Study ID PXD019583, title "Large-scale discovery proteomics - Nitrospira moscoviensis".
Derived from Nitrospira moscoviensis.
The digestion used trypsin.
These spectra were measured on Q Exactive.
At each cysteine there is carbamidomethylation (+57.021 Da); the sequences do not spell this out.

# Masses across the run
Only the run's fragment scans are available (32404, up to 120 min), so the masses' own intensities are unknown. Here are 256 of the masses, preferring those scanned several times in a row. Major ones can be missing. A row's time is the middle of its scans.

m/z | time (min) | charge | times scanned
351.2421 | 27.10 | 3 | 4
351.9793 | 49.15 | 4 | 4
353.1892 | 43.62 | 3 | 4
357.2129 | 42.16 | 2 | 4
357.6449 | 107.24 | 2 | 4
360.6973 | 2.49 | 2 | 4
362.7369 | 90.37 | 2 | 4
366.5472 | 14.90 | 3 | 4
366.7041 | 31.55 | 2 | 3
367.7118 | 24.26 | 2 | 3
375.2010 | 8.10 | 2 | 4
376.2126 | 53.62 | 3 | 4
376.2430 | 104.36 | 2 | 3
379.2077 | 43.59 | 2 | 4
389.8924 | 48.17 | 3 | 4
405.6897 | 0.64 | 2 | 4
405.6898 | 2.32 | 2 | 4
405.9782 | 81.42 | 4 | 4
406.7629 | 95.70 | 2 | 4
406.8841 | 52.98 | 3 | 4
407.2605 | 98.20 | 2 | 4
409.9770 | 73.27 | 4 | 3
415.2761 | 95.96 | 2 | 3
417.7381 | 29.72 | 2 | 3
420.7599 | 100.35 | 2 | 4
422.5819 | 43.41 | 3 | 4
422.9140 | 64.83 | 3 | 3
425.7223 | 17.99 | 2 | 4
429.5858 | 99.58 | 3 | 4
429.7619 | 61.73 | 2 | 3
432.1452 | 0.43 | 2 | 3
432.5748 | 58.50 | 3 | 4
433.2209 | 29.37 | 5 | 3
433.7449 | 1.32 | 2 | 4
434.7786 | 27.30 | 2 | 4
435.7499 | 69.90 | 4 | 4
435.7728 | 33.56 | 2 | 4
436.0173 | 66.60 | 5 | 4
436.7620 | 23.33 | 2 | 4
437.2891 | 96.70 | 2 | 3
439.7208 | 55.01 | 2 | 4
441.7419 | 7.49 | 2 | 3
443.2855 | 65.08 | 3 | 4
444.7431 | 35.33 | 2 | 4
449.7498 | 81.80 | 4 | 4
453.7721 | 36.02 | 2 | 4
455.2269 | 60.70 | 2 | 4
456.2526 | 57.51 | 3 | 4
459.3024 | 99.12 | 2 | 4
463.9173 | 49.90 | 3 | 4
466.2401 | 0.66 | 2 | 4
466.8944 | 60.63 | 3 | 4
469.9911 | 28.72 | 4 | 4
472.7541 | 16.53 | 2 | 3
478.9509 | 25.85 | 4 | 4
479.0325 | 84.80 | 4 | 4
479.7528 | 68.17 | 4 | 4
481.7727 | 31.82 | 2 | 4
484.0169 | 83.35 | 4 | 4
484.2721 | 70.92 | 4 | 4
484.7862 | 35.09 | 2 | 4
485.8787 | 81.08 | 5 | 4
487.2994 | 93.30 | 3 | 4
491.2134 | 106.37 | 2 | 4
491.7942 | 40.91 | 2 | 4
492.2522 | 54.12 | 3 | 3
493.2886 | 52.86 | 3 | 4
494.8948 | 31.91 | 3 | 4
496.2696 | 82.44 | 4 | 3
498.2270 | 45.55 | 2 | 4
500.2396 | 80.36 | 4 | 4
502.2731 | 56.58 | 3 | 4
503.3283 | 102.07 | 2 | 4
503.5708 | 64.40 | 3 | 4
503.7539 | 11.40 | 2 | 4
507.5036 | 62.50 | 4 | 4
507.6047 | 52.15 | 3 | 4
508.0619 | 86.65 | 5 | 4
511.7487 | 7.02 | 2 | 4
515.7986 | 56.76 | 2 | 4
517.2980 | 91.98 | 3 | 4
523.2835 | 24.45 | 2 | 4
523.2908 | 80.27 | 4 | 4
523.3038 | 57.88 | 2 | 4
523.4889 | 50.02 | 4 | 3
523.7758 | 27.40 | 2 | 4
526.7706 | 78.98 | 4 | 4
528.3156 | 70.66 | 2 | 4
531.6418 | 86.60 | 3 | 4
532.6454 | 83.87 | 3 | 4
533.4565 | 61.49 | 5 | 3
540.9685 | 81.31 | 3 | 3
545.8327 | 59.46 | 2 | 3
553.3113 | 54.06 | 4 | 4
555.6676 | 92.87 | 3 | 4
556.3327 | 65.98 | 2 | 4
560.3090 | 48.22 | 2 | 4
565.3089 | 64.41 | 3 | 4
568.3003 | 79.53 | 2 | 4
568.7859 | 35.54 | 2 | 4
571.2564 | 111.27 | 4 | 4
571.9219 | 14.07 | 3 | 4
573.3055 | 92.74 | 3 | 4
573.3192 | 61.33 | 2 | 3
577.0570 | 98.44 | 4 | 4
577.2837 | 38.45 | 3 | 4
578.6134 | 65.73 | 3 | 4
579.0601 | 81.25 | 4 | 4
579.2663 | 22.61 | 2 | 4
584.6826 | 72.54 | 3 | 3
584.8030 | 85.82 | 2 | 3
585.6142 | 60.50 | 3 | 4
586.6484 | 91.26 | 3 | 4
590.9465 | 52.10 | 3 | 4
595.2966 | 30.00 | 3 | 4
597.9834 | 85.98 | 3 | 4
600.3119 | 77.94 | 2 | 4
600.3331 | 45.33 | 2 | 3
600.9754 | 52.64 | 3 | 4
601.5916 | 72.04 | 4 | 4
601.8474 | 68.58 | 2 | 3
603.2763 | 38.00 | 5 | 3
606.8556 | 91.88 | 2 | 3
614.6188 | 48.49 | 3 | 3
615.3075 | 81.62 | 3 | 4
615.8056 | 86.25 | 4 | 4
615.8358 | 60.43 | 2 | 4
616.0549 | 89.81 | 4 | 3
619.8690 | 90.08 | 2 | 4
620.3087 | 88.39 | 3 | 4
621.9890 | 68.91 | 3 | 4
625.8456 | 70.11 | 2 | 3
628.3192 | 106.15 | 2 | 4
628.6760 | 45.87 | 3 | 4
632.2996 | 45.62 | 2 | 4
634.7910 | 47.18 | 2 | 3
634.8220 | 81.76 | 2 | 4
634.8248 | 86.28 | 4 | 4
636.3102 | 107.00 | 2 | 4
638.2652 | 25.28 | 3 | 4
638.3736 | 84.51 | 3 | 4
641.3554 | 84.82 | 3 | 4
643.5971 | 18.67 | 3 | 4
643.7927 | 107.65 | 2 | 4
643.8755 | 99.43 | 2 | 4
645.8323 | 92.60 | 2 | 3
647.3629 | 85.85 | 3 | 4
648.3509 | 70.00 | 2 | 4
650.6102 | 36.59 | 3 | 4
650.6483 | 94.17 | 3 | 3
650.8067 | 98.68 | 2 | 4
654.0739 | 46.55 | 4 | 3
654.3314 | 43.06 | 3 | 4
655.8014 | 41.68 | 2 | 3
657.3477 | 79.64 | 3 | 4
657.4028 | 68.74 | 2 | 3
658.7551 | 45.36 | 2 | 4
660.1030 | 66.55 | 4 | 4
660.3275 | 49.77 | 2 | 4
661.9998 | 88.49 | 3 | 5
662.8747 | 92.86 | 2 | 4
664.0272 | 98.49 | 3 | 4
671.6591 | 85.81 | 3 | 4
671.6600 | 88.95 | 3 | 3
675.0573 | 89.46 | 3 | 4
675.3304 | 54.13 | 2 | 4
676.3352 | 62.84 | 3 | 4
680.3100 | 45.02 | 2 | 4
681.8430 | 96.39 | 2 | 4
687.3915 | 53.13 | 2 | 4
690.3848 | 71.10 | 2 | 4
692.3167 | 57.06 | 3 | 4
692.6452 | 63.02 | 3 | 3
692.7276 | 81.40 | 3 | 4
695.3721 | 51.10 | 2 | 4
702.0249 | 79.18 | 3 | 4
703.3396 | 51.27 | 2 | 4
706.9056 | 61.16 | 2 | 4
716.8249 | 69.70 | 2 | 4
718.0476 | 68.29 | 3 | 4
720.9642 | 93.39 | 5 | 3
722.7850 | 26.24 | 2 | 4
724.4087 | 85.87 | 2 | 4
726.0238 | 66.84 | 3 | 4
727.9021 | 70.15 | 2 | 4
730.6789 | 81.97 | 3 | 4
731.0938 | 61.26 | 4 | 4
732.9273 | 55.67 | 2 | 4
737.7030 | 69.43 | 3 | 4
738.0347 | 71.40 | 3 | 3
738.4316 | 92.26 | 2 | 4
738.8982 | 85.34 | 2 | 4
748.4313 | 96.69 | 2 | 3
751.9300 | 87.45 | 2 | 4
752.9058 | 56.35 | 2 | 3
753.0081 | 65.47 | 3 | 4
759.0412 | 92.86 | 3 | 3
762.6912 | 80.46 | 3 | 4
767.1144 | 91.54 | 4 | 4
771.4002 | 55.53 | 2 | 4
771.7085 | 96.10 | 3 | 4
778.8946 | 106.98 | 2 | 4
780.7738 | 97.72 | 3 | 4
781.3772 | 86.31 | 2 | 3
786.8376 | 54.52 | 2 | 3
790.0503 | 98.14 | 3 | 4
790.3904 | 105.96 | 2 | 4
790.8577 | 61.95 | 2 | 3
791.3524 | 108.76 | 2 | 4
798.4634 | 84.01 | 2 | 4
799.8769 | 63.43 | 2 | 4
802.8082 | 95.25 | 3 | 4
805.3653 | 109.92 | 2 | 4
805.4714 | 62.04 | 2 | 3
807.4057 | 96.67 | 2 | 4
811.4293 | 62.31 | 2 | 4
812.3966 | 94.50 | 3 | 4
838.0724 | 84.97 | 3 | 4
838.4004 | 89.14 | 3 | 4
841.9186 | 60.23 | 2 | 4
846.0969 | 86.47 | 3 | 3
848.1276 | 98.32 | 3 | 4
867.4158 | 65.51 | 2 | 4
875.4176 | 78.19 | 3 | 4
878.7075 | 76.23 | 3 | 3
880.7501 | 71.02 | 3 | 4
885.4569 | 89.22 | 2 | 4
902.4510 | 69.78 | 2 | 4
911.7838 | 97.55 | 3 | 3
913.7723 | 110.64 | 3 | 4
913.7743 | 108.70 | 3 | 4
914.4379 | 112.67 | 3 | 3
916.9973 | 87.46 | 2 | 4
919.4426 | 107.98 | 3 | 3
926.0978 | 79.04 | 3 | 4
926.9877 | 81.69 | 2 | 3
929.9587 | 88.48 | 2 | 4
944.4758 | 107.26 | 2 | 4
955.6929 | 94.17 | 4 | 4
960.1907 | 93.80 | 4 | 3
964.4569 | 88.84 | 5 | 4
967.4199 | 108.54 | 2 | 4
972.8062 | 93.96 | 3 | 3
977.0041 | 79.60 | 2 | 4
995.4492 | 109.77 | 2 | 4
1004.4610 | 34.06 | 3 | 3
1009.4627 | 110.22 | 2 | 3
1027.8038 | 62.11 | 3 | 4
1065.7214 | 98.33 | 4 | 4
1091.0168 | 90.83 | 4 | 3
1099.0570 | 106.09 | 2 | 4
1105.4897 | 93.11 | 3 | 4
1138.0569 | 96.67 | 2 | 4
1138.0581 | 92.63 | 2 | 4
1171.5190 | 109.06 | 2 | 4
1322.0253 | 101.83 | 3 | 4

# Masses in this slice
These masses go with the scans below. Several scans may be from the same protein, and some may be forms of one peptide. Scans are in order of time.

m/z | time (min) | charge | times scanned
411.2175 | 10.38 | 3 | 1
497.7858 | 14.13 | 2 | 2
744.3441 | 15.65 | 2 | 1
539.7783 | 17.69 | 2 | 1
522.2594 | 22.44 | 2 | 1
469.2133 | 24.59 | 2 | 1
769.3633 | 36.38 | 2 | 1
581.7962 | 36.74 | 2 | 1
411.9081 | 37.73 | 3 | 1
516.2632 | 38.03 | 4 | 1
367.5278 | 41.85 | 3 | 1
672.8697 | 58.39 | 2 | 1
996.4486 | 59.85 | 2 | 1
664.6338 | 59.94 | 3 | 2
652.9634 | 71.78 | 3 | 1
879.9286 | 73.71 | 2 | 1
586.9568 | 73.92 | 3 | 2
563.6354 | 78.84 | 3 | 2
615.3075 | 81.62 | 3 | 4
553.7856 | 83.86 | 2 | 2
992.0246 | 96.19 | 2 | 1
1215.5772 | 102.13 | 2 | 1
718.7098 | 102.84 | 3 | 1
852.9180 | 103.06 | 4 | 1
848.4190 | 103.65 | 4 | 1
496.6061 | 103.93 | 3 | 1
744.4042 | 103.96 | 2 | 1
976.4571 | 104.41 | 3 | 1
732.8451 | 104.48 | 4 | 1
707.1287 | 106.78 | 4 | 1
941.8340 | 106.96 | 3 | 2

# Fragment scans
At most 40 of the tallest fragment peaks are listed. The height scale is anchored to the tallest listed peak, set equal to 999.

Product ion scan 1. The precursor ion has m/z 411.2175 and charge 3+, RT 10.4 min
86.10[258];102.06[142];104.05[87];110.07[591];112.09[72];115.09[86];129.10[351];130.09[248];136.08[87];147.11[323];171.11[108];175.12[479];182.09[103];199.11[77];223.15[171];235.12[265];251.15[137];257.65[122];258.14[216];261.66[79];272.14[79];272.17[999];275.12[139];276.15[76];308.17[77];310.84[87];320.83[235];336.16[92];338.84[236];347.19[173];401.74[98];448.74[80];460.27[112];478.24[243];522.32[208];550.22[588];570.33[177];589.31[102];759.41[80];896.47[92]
Suggested sequence: TPHHAVELAEK
How sure: 0.99
From: Glutamyl-tRNA reductase (hemA, A0A0K2GC53)
Assigned peaks:
- 86.10: imm(L/I)
- 102.06: imm(E)
- 110.07: imm(H)
- 129.10: y1-18
- 130.09: y1-17
- 147.11: y1
- 171.11: a2
- 199.11: b2
- 258.14: y2-18
- 276.15: y2
- 308.17: a3
- 336.16: b3
- 347.19: y3
- 448.74: y8^2+
- 460.27: y4
- 589.31: y5
- 759.41: y7
- 896.47: y8

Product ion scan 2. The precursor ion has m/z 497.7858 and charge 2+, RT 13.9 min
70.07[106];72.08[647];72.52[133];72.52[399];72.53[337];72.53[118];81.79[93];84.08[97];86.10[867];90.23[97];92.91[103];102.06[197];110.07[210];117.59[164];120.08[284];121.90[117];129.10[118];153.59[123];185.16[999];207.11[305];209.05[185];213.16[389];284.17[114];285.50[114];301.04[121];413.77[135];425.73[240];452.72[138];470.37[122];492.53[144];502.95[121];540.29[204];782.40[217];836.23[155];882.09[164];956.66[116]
Suggested sequence: LVELAANHK
How sure: 0.90
From: Transketolase (Tktl, A0A0K2GG43)
Assigned peaks:
- 72.08: imm(V)
- 84.08: imm(K-17)
- 86.10: imm(L/I)
- 102.06: imm(E)
- 110.07: imm(H)
- 129.10: y1-18
- 185.16: a2
- 213.16: b2
- 284.17: y2
- 540.29: y5

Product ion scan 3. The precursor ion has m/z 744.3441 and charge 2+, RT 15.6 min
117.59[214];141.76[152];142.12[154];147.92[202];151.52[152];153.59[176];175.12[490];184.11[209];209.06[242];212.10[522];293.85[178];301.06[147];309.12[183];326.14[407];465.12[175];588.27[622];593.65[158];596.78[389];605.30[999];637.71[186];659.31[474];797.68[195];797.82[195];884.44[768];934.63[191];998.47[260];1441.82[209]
Suggested sequence: YDPNNPKAPNSDR
How sure: 0.90
From: Transketolase (Tktl, A0A0K2GG43)
Assigned peaks:
- 175.12: y1
- 184.11: PN-28 internal
- 212.10: PN internal
- 326.14: PNN internal
- 588.27: y5
- 596.78: y11-17^2+
- 605.30: y11^2+
- 659.31: y6
- 884.44: y8

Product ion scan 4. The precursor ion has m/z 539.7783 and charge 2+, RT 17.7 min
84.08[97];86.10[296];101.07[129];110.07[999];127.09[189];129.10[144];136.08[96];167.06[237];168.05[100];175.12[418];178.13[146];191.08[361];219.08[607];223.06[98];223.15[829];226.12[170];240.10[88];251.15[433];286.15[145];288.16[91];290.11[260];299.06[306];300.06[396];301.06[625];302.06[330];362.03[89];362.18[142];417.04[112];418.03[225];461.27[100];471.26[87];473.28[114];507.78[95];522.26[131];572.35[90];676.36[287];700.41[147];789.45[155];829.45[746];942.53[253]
Suggested sequence: M(ox)AAISQSNLK
How sure: 0.90
From: Transketolase (Tktl, A0A0K2GG43)
Assigned peaks:
- 84.08: imm(K-17)
- 86.10: imm(L/I)
- 101.07: imm(Q)
- 129.10: y1-18
- 191.08: a2
- 219.08: b2
- 226.12: b3-64
- 290.11: b3
- 461.27: y4
- 507.78: parent-64^2+
- 676.36: y6
- 789.45: y7
Likely co-fragmented peptide: HIEQVVAAGR [z=2] - y1 175.12, b2 251.15, y5 473.28, y7 700.41, y8 829.45, y9 942.53

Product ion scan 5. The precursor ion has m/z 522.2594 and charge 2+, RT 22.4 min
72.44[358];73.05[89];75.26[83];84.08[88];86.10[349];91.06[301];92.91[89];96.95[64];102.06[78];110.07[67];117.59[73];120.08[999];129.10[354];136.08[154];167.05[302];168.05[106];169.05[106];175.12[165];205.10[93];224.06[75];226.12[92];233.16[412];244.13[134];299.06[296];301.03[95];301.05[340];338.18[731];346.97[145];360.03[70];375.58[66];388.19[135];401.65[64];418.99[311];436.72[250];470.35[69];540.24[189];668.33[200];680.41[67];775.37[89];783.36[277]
Suggested sequence: FLDKSDYR
How sure: 0.99
From: Transketolase (Tktl, A0A0K2GG43)
Assigned peaks:
- 84.08: imm(K-17)
- 86.10: imm(L/I)
- 120.08: imm(F)
- 136.08: imm(Y)
- 175.12: y1
- 233.16: a2
- 244.13: b4-17^2+
- 338.18: y2
- 540.24: y4
- 668.33: y5
- 783.36: y6

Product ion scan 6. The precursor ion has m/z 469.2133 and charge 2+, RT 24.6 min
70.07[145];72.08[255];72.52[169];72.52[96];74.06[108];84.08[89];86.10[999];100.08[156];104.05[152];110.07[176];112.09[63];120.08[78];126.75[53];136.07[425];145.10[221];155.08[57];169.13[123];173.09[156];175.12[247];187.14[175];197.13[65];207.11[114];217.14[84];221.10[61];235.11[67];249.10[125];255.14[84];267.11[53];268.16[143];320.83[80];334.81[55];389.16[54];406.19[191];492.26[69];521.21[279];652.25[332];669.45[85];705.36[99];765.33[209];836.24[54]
Suggested sequence: ATLMDCAR
How sure: 0.99
From: Transketolase (Tktl, A0A0K2GG43)
Assigned peaks:
- 74.06: imm(T)
- 86.10: imm(L/I)
- 104.05: imm(M)
- 112.09: imm(R-17)
- 145.10: a2
- 155.08: b2-18
- 173.09: b2
- 175.12: y1
- 268.16: b3-18
- 389.16: y3-17
- 406.19: y3
- 521.21: y4
- 652.25: y5
- 765.33: y6

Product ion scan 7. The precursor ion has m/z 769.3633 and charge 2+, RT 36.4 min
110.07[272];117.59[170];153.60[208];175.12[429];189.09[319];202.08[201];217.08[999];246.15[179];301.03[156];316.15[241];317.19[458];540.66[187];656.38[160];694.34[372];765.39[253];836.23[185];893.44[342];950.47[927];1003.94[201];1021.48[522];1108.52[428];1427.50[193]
Suggested sequence: SEVNSAGGAAYVDAAR
How sure: 0.99
From: Glutamyl-tRNA reductase (hemA, A0A0K2GC53)
Assigned peaks:
- 175.12: y1
- 189.09: a2
- 202.08: NS internal
- 217.08: b2
- 246.15: y2
- 316.15: b3
- 317.19: y3
- 694.34: y6
- 765.39: y7
- 893.44: y9
- 950.47: y10
- 1021.48: y11
- 1108.52: y12

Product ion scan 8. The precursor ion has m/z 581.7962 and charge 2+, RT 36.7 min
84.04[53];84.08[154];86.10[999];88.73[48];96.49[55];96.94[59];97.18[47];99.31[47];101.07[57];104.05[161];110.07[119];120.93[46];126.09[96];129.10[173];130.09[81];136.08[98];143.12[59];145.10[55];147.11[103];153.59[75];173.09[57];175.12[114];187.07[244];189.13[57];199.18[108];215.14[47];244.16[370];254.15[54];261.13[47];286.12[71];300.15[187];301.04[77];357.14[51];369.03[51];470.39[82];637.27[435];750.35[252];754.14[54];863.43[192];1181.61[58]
Suggested sequence: EGILLSTCNR
How sure: 0.99
From: Glutamyl-tRNA reductase (hemA, A0A0K2GC53)
Assigned peaks:
- 84.04: imm(E-18)
- 86.10: imm(L/I)
- 175.12: y1
- 187.07: b2
- 300.15: b3
- 637.27: y5
- 750.35: y6
- 863.43: y7

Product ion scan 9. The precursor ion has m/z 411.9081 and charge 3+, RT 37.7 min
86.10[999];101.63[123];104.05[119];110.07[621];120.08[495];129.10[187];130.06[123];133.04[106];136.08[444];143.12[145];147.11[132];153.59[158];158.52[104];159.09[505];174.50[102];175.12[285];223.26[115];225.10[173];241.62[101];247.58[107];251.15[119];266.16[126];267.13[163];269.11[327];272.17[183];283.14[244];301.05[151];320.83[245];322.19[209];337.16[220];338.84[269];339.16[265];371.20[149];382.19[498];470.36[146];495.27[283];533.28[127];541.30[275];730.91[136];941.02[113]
Suggested sequence: MHLIVVGLSHK
How sure: 0.99
From: Glutamyl-tRNA reductase (hemA, A0A0K2GC53)
Assigned peaks:
- 86.10: imm(L/I)
- 104.05: imm(M)
- 110.07: imm(H)
- 129.10: y1-18
- 147.11: y1
- 266.16: y2-18
- 269.11: b2
- 371.20: y3
- 382.19: b3
- 495.27: b4
- 541.30: y5

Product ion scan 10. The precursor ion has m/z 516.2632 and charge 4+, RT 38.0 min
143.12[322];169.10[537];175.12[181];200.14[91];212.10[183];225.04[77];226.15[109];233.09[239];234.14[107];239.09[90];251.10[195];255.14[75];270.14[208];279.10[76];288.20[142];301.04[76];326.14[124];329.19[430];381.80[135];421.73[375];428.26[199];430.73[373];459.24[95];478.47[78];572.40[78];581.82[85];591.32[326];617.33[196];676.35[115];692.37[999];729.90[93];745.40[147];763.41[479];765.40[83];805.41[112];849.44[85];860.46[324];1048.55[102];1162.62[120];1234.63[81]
Suggested sequence: YDPNNPKAPNSDRFVLSK
How sure: 0.90
From: Transketolase (Tktl, A0A0K2GG43)
Assigned peaks:
- 234.14: y2
- 251.10: a2
- 279.10: b2
- 581.82: y10^2+
- 617.33: y11^2+
- 729.90: y13^2+
- 1162.62: y10
Likely co-fragmented peptide: GIPATYVPGR [z=2] - y1 175.12, y3 329.19, y4 428.26, y5 591.32, y6 692.37, y7 763.41, y8 860.46

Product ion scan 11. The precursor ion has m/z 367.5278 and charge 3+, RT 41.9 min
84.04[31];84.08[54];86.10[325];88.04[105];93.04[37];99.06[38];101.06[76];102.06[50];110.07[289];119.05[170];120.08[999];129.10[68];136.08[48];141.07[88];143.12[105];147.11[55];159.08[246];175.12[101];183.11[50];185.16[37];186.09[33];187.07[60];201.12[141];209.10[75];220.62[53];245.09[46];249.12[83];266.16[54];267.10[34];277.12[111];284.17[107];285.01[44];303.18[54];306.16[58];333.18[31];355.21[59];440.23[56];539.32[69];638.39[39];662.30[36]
Suggested sequence: DAFEVALAHK
How sure: 0.99
From: Glutamyl-tRNA reductase (hemA, A0A0K2GC53)
Assigned peaks:
- 84.04: imm(E-18)
- 84.08: imm(K-17)
- 86.10: imm(L/I)
- 88.04: a1
- 102.06: imm(E)
- 110.07: imm(H)
- 120.08: imm(F)
- 129.10: y1-18
- 147.11: y1
- 159.08: a2
- 187.07: b2
- 209.10: AH internal
- 249.12: FE-28 internal
- 266.16: y2-18
- 277.12: FE internal
- 284.17: y2
- 355.21: y3
- 539.32: y5
- 638.39: y6

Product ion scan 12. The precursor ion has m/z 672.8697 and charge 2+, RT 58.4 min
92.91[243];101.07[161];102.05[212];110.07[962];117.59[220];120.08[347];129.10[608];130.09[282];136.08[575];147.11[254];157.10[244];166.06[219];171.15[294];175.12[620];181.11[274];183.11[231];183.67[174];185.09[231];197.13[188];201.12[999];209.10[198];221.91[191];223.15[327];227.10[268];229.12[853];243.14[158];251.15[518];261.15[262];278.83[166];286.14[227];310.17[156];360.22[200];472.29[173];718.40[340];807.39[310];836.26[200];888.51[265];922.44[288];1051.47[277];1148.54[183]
Suggested sequence: EVVEGLASSIVNK
How sure: 0.99
From: Glutamyl-tRNA reductase (hemA, A0A0K2GC53)
Assigned peaks:
- 102.05: a1
- 129.10: y1-18
- 130.09: y1-17
- 147.11: y1
- 201.12: a2
- 229.12: b2
- 243.14: y2-18
- 261.15: y2
- 286.14: VEG internal
- 310.17: b3-18
- 360.22: y3
- 718.40: y7
- 888.51: y9

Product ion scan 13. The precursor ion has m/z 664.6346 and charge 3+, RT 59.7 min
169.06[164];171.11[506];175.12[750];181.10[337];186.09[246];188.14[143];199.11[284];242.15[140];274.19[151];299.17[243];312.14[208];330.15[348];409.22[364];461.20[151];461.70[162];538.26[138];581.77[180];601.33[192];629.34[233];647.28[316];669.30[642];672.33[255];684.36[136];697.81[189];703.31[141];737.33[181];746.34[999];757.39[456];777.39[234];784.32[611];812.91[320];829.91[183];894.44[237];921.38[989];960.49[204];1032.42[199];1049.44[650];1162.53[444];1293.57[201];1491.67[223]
Suggested sequence: LGQSDPTMLQHDMEAYR
How sure: 0.99
From: Transketolase (Tktl, A0A0K2GG43)
Assigned peaks:
- 171.11: b2
- 175.12: y1
- 181.10: PT-18 internal
- 186.09: GQ internal
- 199.11: PT internal
- 242.15: LQ internal
- 299.17: b3
- 312.14: PTM-18 internal
- 330.15: PTM internal
- 409.22: y3
- 461.20: y7^2+
- 461.70: y7^2+ isotope
- 538.26: y4
- 581.77: y9^2+
- 647.28: y10^2+
- 669.30: y5
- 697.81: y11^2+
- 737.33: y12-18^2+
- 746.34: y12^2+
- 784.32: y6
- 921.38: y7
- 1032.42: y8-17
- 1049.44: y8
- 1162.53: y9
- 1293.57: y10
- 1491.67: y12

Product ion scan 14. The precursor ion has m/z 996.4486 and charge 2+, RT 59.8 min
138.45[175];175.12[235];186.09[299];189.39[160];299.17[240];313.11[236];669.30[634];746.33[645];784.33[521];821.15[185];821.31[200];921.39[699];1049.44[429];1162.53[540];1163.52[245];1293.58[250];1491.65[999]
Same neutral mass as scan 13, at another charge and at about the same time. Shared peaks include that scan's y5, y6, y7, y8, y9, y10, y12 and y12^2+.
Suggested sequence: LGQSDPTMLQHDMEAYR
How sure: 0.99
From: Transketolase (Tktl, A0A0K2GG43)
Assigned peaks:
- 175.12: y1
- 186.09: GQ internal
- 299.17: b3
- 669.30: y5
- 746.33: y12^2+
- 784.33: y6
- 921.39: y7
- 1049.44: y8
- 1162.53: y9
- 1293.58: y10
- 1491.65: y12

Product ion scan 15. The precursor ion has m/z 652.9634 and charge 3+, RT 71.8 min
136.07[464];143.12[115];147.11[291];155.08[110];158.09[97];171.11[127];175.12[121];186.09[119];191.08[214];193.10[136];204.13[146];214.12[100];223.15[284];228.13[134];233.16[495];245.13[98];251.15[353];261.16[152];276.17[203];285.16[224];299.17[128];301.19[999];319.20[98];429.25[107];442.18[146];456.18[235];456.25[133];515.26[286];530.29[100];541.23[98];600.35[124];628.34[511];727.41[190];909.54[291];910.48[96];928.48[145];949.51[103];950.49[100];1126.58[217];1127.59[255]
Suggested sequence: none found
Part of the spectrum fits: HITYLVNAAGYFKPTPFLDHTAK [z=4] - y1 147.11, b2 251.15, y3 319.20, b4 515.26, b5 628.34, b6 727.41, y10 1126.58

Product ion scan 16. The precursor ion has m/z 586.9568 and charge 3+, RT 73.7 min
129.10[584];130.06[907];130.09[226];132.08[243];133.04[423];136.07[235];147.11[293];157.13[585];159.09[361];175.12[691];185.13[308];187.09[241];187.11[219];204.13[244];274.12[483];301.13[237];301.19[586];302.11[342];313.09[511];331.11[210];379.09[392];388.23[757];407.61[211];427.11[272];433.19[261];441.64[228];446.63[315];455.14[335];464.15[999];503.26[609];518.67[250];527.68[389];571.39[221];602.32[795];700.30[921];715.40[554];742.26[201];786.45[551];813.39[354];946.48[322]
Suggested sequence: HYGLDNLCAIVDVNR
How sure: 0.99
From: Transketolase (Tktl, A0A0K2GG43)
Assigned peaks:
- 133.04: imm(C(cam))
- 136.07: imm(Y)
- 175.12: y1
- 301.13: b2
- 388.23: y3
- 503.26: y4
- 602.32: y5
- 700.30: b6
- 715.40: y6
- 786.45: y7
- 813.39: b7
- 946.48: y8

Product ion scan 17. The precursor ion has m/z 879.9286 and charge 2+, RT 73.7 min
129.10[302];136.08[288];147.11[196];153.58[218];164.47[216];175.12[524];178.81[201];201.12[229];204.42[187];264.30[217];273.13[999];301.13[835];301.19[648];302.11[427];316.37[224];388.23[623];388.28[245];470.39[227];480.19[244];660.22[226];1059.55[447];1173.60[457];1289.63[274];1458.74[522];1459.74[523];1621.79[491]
The same neutral mass as scan 16, at another charge and at about the same time. Shared peaks include scan 16's b2, y1 and y3.
Suggested sequence: HYGLDNLCAIVDVNR
How sure: 0.90
From: Transketolase (Tktl, A0A0K2GG43)
Assigned peaks:
- 136.08: imm(Y)
- 175.12: y1
- 273.13: a2
- 301.13: b2
- 388.23: y3
- 1059.55: y9
- 1173.60: y10
- 1458.74: y13
- 1459.74: y13 isotope
- 1621.79: y14

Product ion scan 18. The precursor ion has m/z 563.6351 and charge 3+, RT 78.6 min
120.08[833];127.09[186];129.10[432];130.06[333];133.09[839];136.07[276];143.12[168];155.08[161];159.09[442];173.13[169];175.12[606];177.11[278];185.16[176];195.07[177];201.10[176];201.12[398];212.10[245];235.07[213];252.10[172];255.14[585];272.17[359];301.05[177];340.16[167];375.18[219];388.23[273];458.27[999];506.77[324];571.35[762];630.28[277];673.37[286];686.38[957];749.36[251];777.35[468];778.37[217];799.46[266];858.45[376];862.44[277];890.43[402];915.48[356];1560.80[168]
Suggested sequence: MNRPMFLIDISVPR
How sure: 0.99
From: Glutamyl-tRNA reductase (hemA, A0A0K2GC53)
Assigned peaks:
- 120.08: imm(F)
- 173.13: IS-28 internal
- 175.12: y1
- 201.12: IS internal
- 255.14: y2-17
- 272.17: y2
- 458.27: y4
- 571.35: y5
- 630.28: b5
- 686.38: y6
- 749.36: a6
- 777.35: b6
- 799.46: y7
- 862.44: a7
- 890.43: b7

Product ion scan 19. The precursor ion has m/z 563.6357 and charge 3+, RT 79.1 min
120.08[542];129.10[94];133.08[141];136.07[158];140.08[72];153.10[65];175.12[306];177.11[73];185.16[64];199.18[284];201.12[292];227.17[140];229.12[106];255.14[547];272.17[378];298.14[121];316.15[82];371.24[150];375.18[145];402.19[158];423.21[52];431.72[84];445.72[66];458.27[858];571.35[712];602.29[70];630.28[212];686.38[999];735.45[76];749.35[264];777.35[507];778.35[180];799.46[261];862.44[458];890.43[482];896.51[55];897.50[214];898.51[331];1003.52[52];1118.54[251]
The same precursor as scan 18 and at about the same time. Shared peaks include scan 18's b6, b7, y1, y2, y4, y5, y6 and y7.
Suggested sequence: MNRPMFLIDISVPR
How sure: 0.99
From: Glutamyl-tRNA reductase (hemA, A0A0K2GC53)
Assigned peaks:
- 120.08: imm(F)
- 175.12: y1
- 199.18: LI-28 internal
- 201.12: IS internal
- 227.17: LI internal
- 229.12: ID internal
- 255.14: y2-17
- 272.17: y2
- 298.14: DIS-18 internal
- 316.15: DIS internal
- 371.24: y3
- 402.19: b3
- 445.72: b7^2+
- 458.27: y4
- 571.35: y5
- 602.29: a5
- 630.28: b5
- 686.38: y6
- 749.35: a6
- 777.35: b6
- 799.46: y7
- 862.44: a7
- 890.43: b7
- 1003.52: b8
- 1118.54: b9

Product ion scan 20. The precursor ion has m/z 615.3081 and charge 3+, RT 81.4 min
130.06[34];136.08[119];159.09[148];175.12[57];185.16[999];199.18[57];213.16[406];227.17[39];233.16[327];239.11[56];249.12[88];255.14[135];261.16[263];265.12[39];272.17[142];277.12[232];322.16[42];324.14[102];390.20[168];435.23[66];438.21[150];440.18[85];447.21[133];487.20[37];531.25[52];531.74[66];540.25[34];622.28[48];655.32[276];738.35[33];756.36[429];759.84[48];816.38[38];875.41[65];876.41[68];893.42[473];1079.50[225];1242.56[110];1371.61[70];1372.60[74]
Suggested sequence: VILFEYWHTGYYPR
How sure: 0.99
From: Putative monohem cytochrome c (NITMOv2_3641, A0A0K2GGE8)
Assigned peaks:
- 136.08: imm(Y)
- 159.09: imm(W)
- 175.12: y1
- 185.16: a2
- 199.18: IL-28 internal
- 213.16: b2
- 227.17: IL internal
- 233.16: LF-28 internal
- 239.11: HT internal
- 249.12: FE-28 internal
- 255.14: y2-17
- 261.16: LF internal
- 272.17: y2
- 277.12: FE internal
- 324.14: WH internal
- 390.20: LFE internal
- 435.23: y3
- 438.21: y7-18^2+
- 440.18: FEY internal
- 447.21: y7^2+
- 487.20: YWH internal
- 531.25: y8-18^2+
- 531.74: y8-17^2+
- 540.25: y8^2+
- 655.32: y5
- 738.35: y6-18
- 756.36: y6
- 759.84: y11^2+
- 816.38: y12^2+
- 875.41: y7-18
- 876.41: y7-18 isotope
- 893.42: y7
- 1079.50: y8
- 1242.56: y9
- 1371.61: y10
- 1372.60: y10 isotope

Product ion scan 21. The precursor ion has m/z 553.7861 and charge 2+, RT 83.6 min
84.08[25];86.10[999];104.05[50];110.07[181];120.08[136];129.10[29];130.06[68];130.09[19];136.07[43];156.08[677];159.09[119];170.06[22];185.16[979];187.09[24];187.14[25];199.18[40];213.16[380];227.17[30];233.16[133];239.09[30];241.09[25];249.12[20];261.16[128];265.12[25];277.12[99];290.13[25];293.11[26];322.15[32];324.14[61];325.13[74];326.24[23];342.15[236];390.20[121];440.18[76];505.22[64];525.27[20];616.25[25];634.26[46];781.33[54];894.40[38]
Against scan 20, the neutral mass is about 737.34 Da lighter. The peaks in common include scan 20's b2. Shifted by that mass: that scan's y7 to 156.08 (y1 here), y8 to 342.15 (y2 here), y9 to 505.22 (y3 here), y10 to 634.26 (y4 here).
Suggested sequence: VILFEYWH
How sure: 0.99
From: Putative monohem cytochrome c (NITMOv2_3641, A0A0K2GGE8)
Assigned peaks:
- 86.10: imm(L/I)
- 110.07: imm(H)
- 120.08: imm(F)
- 136.07: imm(Y)
- 156.08: y1
- 159.09: imm(W)
- 185.16: a2
- 199.18: IL-28 internal
- 213.16: b2
- 227.17: IL internal
- 233.16: LF-28 internal
- 249.12: FE-28 internal
- 261.16: LF internal
- 265.12: EY-28 internal
- 277.12: FE internal
- 293.11: EY internal
- 324.14: y2-18
- 326.24: b3
- 342.15: y2
- 390.20: LFE internal
- 440.18: FEY internal
- 505.22: y3
- 616.25: y4-18
- 634.26: y4
- 781.33: y5
- 894.40: y6

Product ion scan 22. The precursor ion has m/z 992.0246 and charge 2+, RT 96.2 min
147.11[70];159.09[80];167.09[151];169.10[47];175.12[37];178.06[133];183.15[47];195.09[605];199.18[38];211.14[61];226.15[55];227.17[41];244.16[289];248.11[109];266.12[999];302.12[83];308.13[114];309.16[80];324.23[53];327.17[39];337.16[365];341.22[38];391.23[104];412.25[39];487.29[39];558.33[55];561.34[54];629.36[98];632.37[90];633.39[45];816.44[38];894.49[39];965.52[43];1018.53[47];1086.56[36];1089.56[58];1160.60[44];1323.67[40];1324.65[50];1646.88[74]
Suggested sequence: GHAAPLLYAAWAEAGLFPK
How sure: 0.99
From: Transketolase (Tktl, A0A0K2GG43)
Assigned peaks:
- 147.11: y1
- 159.09: imm(W)
- 167.09: a2
- 169.10: AP internal
- 183.15: PL-28 internal
- 195.09: b2
- 199.18: LL-28 internal
- 211.14: PL internal
- 226.15: y2-18
- 227.17: LL internal
- 244.16: y2
- 248.11: b3-18
- 266.12: b3
- 309.16: a4
- 324.23: PLL internal
- 337.16: b4
- 391.23: y3
- 487.29: y4-17
- 558.33: PLLYA internal
- 561.34: y5
- 629.36: PLLYAA internal
- 632.37: y6
- 894.49: b9
- 965.52: b10
- 1018.53: y9
- 1089.56: y10
- 1160.60: y11
- 1323.67: y12
- 1646.88: y15

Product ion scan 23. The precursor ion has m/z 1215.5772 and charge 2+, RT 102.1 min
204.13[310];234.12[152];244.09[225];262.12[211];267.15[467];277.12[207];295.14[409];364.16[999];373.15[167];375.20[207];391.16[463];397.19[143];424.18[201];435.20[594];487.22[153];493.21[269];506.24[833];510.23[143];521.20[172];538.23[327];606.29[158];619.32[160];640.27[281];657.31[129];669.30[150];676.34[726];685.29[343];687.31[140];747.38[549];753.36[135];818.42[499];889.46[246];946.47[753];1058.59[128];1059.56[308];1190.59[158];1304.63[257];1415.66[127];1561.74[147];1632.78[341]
Suggested sequence: FFENFIAEQNMLGAAAGLAACGK
How sure: 0.99
From: Transketolase (Tktl, A0A0K2GG43)
Assigned peaks:
- 204.13: y2
- 234.12: NF-28 internal
- 244.09: EN internal
- 262.12: NF internal
- 267.15: a2
- 277.12: FE internal
- 295.14: b2
- 364.16: y3
- 373.15: FEN-18 internal
- 375.20: NFI internal
- 391.16: FEN internal
- 424.18: b3
- 435.20: y4
- 506.24: y5
- 510.23: a4
- 521.20: b4-17
- 538.23: b4
- 619.32: y6
- 676.34: y7
- 685.29: b5
- 747.38: y8
- 818.42: y9
- 889.46: y10
- 946.47: y11
- 1059.56: y12
- 1190.59: y13
- 1304.63: y14
- 1415.66: y15-17
- 1561.74: y16
- 1632.78: y17

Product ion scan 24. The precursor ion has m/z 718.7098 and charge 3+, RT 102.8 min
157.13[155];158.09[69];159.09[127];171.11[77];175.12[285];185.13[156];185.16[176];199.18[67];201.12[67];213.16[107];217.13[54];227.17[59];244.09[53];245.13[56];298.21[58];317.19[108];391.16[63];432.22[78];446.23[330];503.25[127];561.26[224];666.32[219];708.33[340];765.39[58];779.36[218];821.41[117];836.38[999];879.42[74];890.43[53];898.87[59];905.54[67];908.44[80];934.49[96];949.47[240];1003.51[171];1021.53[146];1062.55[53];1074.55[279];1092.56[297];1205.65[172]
Suggested sequence: ALIVDGHDLSALLGAFDEAAR
How sure: 0.99
From: Transketolase (Tktl, A0A0K2GG43)
Assigned peaks:
- 157.13: a2
- 158.09: y1-17
- 171.11: LG internal
- 175.12: y1
- 185.13: b2
- 185.16: IV-28 internal
- 199.18: LI-28 internal
- 201.12: LS internal
- 213.16: IV internal
- 227.17: LI internal
- 298.21: b3
- 317.19: y3
- 391.16: GAFD internal
- 446.23: y4
- 561.26: y5
- 708.33: y6
- 779.36: y7
- 821.41: b8
- 836.38: y8
- 879.42: y17^2+
- 934.49: b9
- 949.47: y9
- 1003.51: b10-18
- 1021.53: b10
- 1062.55: y10
- 1074.55: b11-18
- 1092.56: b11
- 1205.65: b12

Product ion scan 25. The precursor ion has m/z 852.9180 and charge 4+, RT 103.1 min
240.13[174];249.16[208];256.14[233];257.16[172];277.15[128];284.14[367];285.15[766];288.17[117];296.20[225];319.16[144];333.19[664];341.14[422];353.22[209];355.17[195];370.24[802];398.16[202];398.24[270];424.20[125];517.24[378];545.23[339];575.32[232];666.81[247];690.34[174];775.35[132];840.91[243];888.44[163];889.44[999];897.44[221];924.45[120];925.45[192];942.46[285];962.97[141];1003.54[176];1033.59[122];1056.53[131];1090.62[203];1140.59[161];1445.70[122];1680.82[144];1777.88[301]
Suggested sequence: GGIGLPNEGFPWASVM(ox)PPWEQHLTVDEIWK at M+2
How sure: 0.85
From: Putative monohem cytochrome c (NITMOv2_3641, A0A0K2GGE8)
Assigned peaks:
- 256.14: PW-28 internal
- 257.16: a4
- 284.14: PW internal
- 285.15: b4
- 333.19: y2
- 341.14: PNE internal
- 355.17: PWA internal
- 370.24: a5
- 398.16: PNEG internal
- 398.24: b5
- 545.23: PNEGF internal
- 575.32: y4
- 690.34: y5
- 775.35: PPWEQH internal
- 840.91: y13^2+
- 889.44: y14^2+
- 924.45: b10-18
- 925.45: b10-17
- 942.46: b10
- 962.97: y15^2+
- 1003.54: y8
- 1140.59: y9
- 1680.82: y13
- 1777.88: y14

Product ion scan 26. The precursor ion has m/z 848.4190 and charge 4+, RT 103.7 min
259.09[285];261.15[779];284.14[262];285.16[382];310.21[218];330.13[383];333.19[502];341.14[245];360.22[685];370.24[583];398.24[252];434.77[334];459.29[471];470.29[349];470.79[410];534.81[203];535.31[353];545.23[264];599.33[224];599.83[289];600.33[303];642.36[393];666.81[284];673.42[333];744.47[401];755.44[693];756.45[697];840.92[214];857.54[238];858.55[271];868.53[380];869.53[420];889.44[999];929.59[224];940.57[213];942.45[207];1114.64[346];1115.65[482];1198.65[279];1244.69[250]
Suggested sequence: GGIGLPNEGFPWASVMPPWEQHLTVDEIWK
How sure: 0.60
From: Putative monohem cytochrome c (NITMOv2_3641, A0A0K2GGE8), if the peptide is right
Assigned peaks:
- 285.16: b4
- 333.19: y2
- 370.24: a5
- 398.24: b5
- 840.92: y13^2+
- 889.44: y14^2+
- 942.45: b10
Likely co-fragmented peptide: M(ox)GKPLVIIAEEVEGEALATLVVNK [z=3] - y2 261.15, y3 360.22, y4 459.29, b6 642.36, y6 673.42, b7 755.44, y8 857.54, b8 868.53, y11 1114.64

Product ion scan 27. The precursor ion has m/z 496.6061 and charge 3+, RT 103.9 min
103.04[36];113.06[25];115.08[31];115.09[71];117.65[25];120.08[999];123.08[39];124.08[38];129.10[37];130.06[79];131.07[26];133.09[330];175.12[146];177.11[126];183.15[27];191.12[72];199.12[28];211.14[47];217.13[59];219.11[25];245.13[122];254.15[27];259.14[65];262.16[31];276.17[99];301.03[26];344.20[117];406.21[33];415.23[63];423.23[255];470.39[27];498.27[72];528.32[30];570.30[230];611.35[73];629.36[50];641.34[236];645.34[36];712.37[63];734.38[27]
Suggested sequence: IPFVATFAAFFTR
How sure: 0.99
From: Transketolase (Tktl, A0A0K2GG43)
Assigned peaks:
- 120.08: imm(F)
- 175.12: y1
- 183.15: a2
- 191.12: FA-28 internal
- 211.14: b2
- 217.13: PF-28 internal
- 219.11: FA internal
- 245.13: PF internal
- 259.14: y2-17
- 276.17: y2
- 344.20: PFV internal
- 406.21: y3-17
- 415.23: PFVA internal
- 423.23: y3
- 528.32: b5
- 570.30: y4
- 611.35: b6-18
- 629.36: b6
- 641.34: y5
- 712.37: y6

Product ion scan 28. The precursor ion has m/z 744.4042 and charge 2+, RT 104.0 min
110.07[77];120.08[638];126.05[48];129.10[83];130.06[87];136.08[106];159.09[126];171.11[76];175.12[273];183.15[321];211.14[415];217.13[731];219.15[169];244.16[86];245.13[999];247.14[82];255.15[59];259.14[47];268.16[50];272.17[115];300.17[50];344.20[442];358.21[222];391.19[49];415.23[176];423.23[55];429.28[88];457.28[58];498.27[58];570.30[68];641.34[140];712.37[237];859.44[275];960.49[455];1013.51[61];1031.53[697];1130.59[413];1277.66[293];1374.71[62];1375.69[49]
Same neutral mass as scan 27, in a different charge state and at about the same time. Recurring here: that scan's b2, y1, y3, y4, y5 and y6.
Suggested sequence: IPFVATFAAFFTR
How sure: 0.99
From: Transketolase (Tktl, A0A0K2GG43)
Assigned peaks:
- 120.08: imm(F)
- 171.11: VA internal
- 175.12: y1
- 183.15: a2
- 211.14: b2
- 217.13: PF-28 internal
- 219.15: FV-28 internal
- 245.13: PF internal
- 247.14: FV internal
- 259.14: y2-17
- 344.20: PFV internal
- 358.21: b3
- 391.19: ATFA internal
- 415.23: PFVA internal
- 423.23: y3
- 429.28: a4
- 457.28: b4
- 570.30: y4
- 641.34: y5
- 712.37: y6
- 859.44: y7
- 960.49: y8
- 1013.51: y9-18
- 1031.53: y9
- 1130.59: y10
- 1277.66: y11
- 1374.71: y12

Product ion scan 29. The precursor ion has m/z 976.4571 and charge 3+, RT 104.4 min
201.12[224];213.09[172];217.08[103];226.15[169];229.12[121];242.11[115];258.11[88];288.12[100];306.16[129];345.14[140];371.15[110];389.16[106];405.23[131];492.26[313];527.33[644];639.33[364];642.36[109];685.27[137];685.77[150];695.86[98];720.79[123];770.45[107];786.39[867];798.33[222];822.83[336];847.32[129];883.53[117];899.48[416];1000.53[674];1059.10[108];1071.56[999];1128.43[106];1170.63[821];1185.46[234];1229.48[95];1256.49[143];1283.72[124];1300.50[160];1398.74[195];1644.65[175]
Suggested sequence: ATSEAGSGHPSSCASAADIVATLFFSVMR
How sure: 0.99
From: Transketolase (Tktl, A0A0K2GG43)
Assigned peaks:
- 201.12: DI-28 internal
- 217.08: SE internal
- 229.12: DI internal
- 242.11: b3-18
- 258.11: EAG internal
- 288.12: SEA internal
- 306.16: y2
- 345.14: SEAG internal
- 371.15: b4-18
- 389.16: b4
- 405.23: y3
- 492.26: y4
- 639.33: y5
- 642.36: y11^2+
- 685.27: b15-18^2+
- 685.77: b15-18^2+ isotope
- 720.79: b16-18^2+
- 786.39: y6
- 798.33: b9
- 822.83: b18^2+
- 899.48: y7
- 1000.53: y8
- 1071.56: y9
- 1170.63: y10
- 1229.48: b13
- 1283.72: y11
- 1300.50: b14
- 1398.74: y12
- 1644.65: b18

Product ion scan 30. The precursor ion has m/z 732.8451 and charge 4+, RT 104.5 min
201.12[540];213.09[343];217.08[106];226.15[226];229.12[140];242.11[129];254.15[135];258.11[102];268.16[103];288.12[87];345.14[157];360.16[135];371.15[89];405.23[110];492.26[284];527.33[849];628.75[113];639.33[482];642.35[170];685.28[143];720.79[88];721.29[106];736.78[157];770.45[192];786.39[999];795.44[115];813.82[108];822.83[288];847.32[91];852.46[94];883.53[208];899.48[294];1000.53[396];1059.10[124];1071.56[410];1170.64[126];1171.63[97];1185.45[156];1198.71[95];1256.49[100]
Suggested sequence: ATSEAGSGHPSSCASAADIVATLFFSVMR at M+1
How sure: 0.90
From: Transketolase (Tktl, A0A0K2GG43)
Assigned peaks:
- 201.12: DI-28 internal
- 217.08: SE internal
- 229.12: DI internal
- 242.11: b3-18
- 258.11: EAG internal
- 288.12: SEA internal
- 345.14: SEAG internal
- 371.15: b4-18
- 405.23: y3
- 492.26: y4
- 639.33: y5
- 642.35: y11^2+
- 685.28: b15-18^2+
- 720.79: b16-18^2+
- 721.29: b16-18^2+ isotope
- 786.39: y6
- 813.82: b18-18^2+
- 822.83: b18^2+
- 899.48: y7
- 1000.53: y8
- 1071.56: y9

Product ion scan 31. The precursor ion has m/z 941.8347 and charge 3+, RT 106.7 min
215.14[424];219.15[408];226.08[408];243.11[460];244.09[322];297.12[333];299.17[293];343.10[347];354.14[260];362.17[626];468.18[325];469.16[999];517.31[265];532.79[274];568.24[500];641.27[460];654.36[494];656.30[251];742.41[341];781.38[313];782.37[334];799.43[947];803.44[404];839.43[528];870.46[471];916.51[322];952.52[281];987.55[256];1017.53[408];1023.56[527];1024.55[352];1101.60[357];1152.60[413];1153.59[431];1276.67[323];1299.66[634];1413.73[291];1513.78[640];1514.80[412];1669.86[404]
Suggested sequence: QNAGDVLTIVAAGVTLFEALNAHEQLK at M+1
How sure: 0.90
From: Transketolase (Tktl, A0A0K2GG43)
Assigned peaks:
- 215.14: LT internal
- 226.08: b2-17
- 243.11: b2
- 244.09: AGD internal
- 297.12: b3-17
- 299.17: ALN internal
- 354.14: b4-17
- 468.18: b5-18
- 469.16: b5-17
- 517.31: y4
- 568.24: b6-17
- 654.36: y5
- 781.38: b8-18
- 782.37: b8-17
- 839.43: y7
- 952.52: y8
- 1023.56: y9
- 1152.60: y10
- 1153.59: b23^2+
- 1299.66: y11
- 1513.78: y13
- 1669.86: y15

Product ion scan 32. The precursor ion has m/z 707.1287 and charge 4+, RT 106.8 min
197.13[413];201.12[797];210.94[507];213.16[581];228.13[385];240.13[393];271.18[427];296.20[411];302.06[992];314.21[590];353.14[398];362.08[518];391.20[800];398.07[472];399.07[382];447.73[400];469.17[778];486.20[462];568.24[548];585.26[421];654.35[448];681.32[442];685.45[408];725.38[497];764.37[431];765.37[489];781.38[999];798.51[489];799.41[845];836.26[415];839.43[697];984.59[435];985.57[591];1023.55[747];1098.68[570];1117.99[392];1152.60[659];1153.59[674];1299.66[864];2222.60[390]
Suggested sequence: QNAGDVLTIVAAGVTLFEALNAHEQLK at M+3
How sure: 0.90
From: Transketolase (Tktl, A0A0K2GG43)
Assigned peaks:
- 228.13: AGV internal
- 296.20: VLT-18 internal
- 314.21: VLT internal
- 469.17: b5-17
- 486.20: b5
- 568.24: b6-17
- 585.26: b6
- 654.35: y5
- 681.32: b7-17
- 725.38: y6
- 781.38: b8-18
- 799.41: b8
- 839.43: y7
- 1023.55: y9
- 1152.60: y10
- 1153.59: b23^2+
- 1299.66: y11

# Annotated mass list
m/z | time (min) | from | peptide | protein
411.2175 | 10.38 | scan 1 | TPHHAVELAEK | hemA
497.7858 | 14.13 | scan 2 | LVELAANHK | Tktl
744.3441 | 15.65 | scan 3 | YDPNNPKAPNSDR | Tktl
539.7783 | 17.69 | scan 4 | M(ox)AAISQSNLK | Tktl
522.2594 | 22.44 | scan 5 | FLDKSDYR | Tktl
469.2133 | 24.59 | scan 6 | ATLMDCAR | Tktl
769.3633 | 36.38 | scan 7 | SEVNSAGGAAYVDAAR | hemA
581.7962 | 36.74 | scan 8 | EGILLSTCNR | hemA
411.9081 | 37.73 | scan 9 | MHLIVVGLSHK | hemA
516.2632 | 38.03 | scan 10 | YDPNNPKAPNSDRFVLSK | Tktl
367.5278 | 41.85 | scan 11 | DAFEVALAHK | hemA
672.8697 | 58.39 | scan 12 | EVVEGLASSIVNK | hemA
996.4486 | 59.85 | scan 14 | LGQSDPTMLQHDMEAYR | Tktl
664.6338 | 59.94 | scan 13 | LGQSDPTMLQHDMEAYR | Tktl
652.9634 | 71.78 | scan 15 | unlabelled | -
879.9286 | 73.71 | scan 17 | HYGLDNLCAIVDVNR | Tktl
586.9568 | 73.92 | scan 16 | HYGLDNLCAIVDVNR | Tktl
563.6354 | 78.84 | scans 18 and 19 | MNRPMFLIDISVPR | hemA
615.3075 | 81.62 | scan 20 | VILFEYWHTGYYPR | Putative monohem cytochrome c (A0A0K2GGE8)
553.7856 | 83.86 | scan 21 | VILFEYWH | Putative monohem cytochrome c (A0A0K2GGE8)
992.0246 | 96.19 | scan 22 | GHAAPLLYAAWAEAGLFPK | Tktl
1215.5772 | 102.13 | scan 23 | FFENFIAEQNMLGAAAGLAACGK | Tktl
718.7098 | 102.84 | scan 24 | ALIVDGHDLSALLGAFDEAAR | Tktl
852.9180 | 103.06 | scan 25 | GGIGLPNEGFPWASVM(ox)PPWEQHLTVDEIWK at M+2 | Putative monohem cytochrome c (A0A0K2GGE8)
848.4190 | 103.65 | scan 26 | GGIGLPNEGFPWASVMPPWEQHLTVDEIWK (uncertain) | Putative monohem cytochrome c (A0A0K2GGE8), if the peptide is right
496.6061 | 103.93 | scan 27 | IPFVATFAAFFTR | Tktl
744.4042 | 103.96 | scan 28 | IPFVATFAAFFTR | Tktl
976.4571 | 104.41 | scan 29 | ATSEAGSGHPSSCASAADIVATLFFSVMR | Tktl
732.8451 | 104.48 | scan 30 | ATSEAGSGHPSSCASAADIVATLFFSVMR at M+1 | Tktl
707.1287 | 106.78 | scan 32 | QNAGDVLTIVAAGVTLFEALNAHEQLK at M+3 | Tktl
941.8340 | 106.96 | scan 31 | QNAGDVLTIVAAGVTLFEALNAHEQLK at M+1 | Tktl

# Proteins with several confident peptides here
- Scans 1, 7, 8, 9, 11, 12, 18 and 19: 7 peptides of Glutamyl-tRNA reductase (hemA, A0A0K2GC53). These scans cover residues 1-11, 43-52, 124-133, 216-226, 271-284, 377-389 and 400-415 of its 460 residues.
- Scans 2, 3, 4, 5, 6, 10, 13, 14, 16, 17, 22, 23, 24, 27, 28, 29, 30, 31 and 32: 14 peptides of Transketolase (Tktl, A0A0K2GG43). These scans cover residues 28-93, 140-147, 171-202, 212-232, 361-396, 403-412, 458-466, 498-524 and 544-551 of its 621 residues.
- Scans 20, 21 and 25: 3 peptides of Putative monohem cytochrome c (NITMOv2_3641, A0A0K2GGE8). These scans cover residues 299-342 of its 345 residues. Scan 26 may belong here too.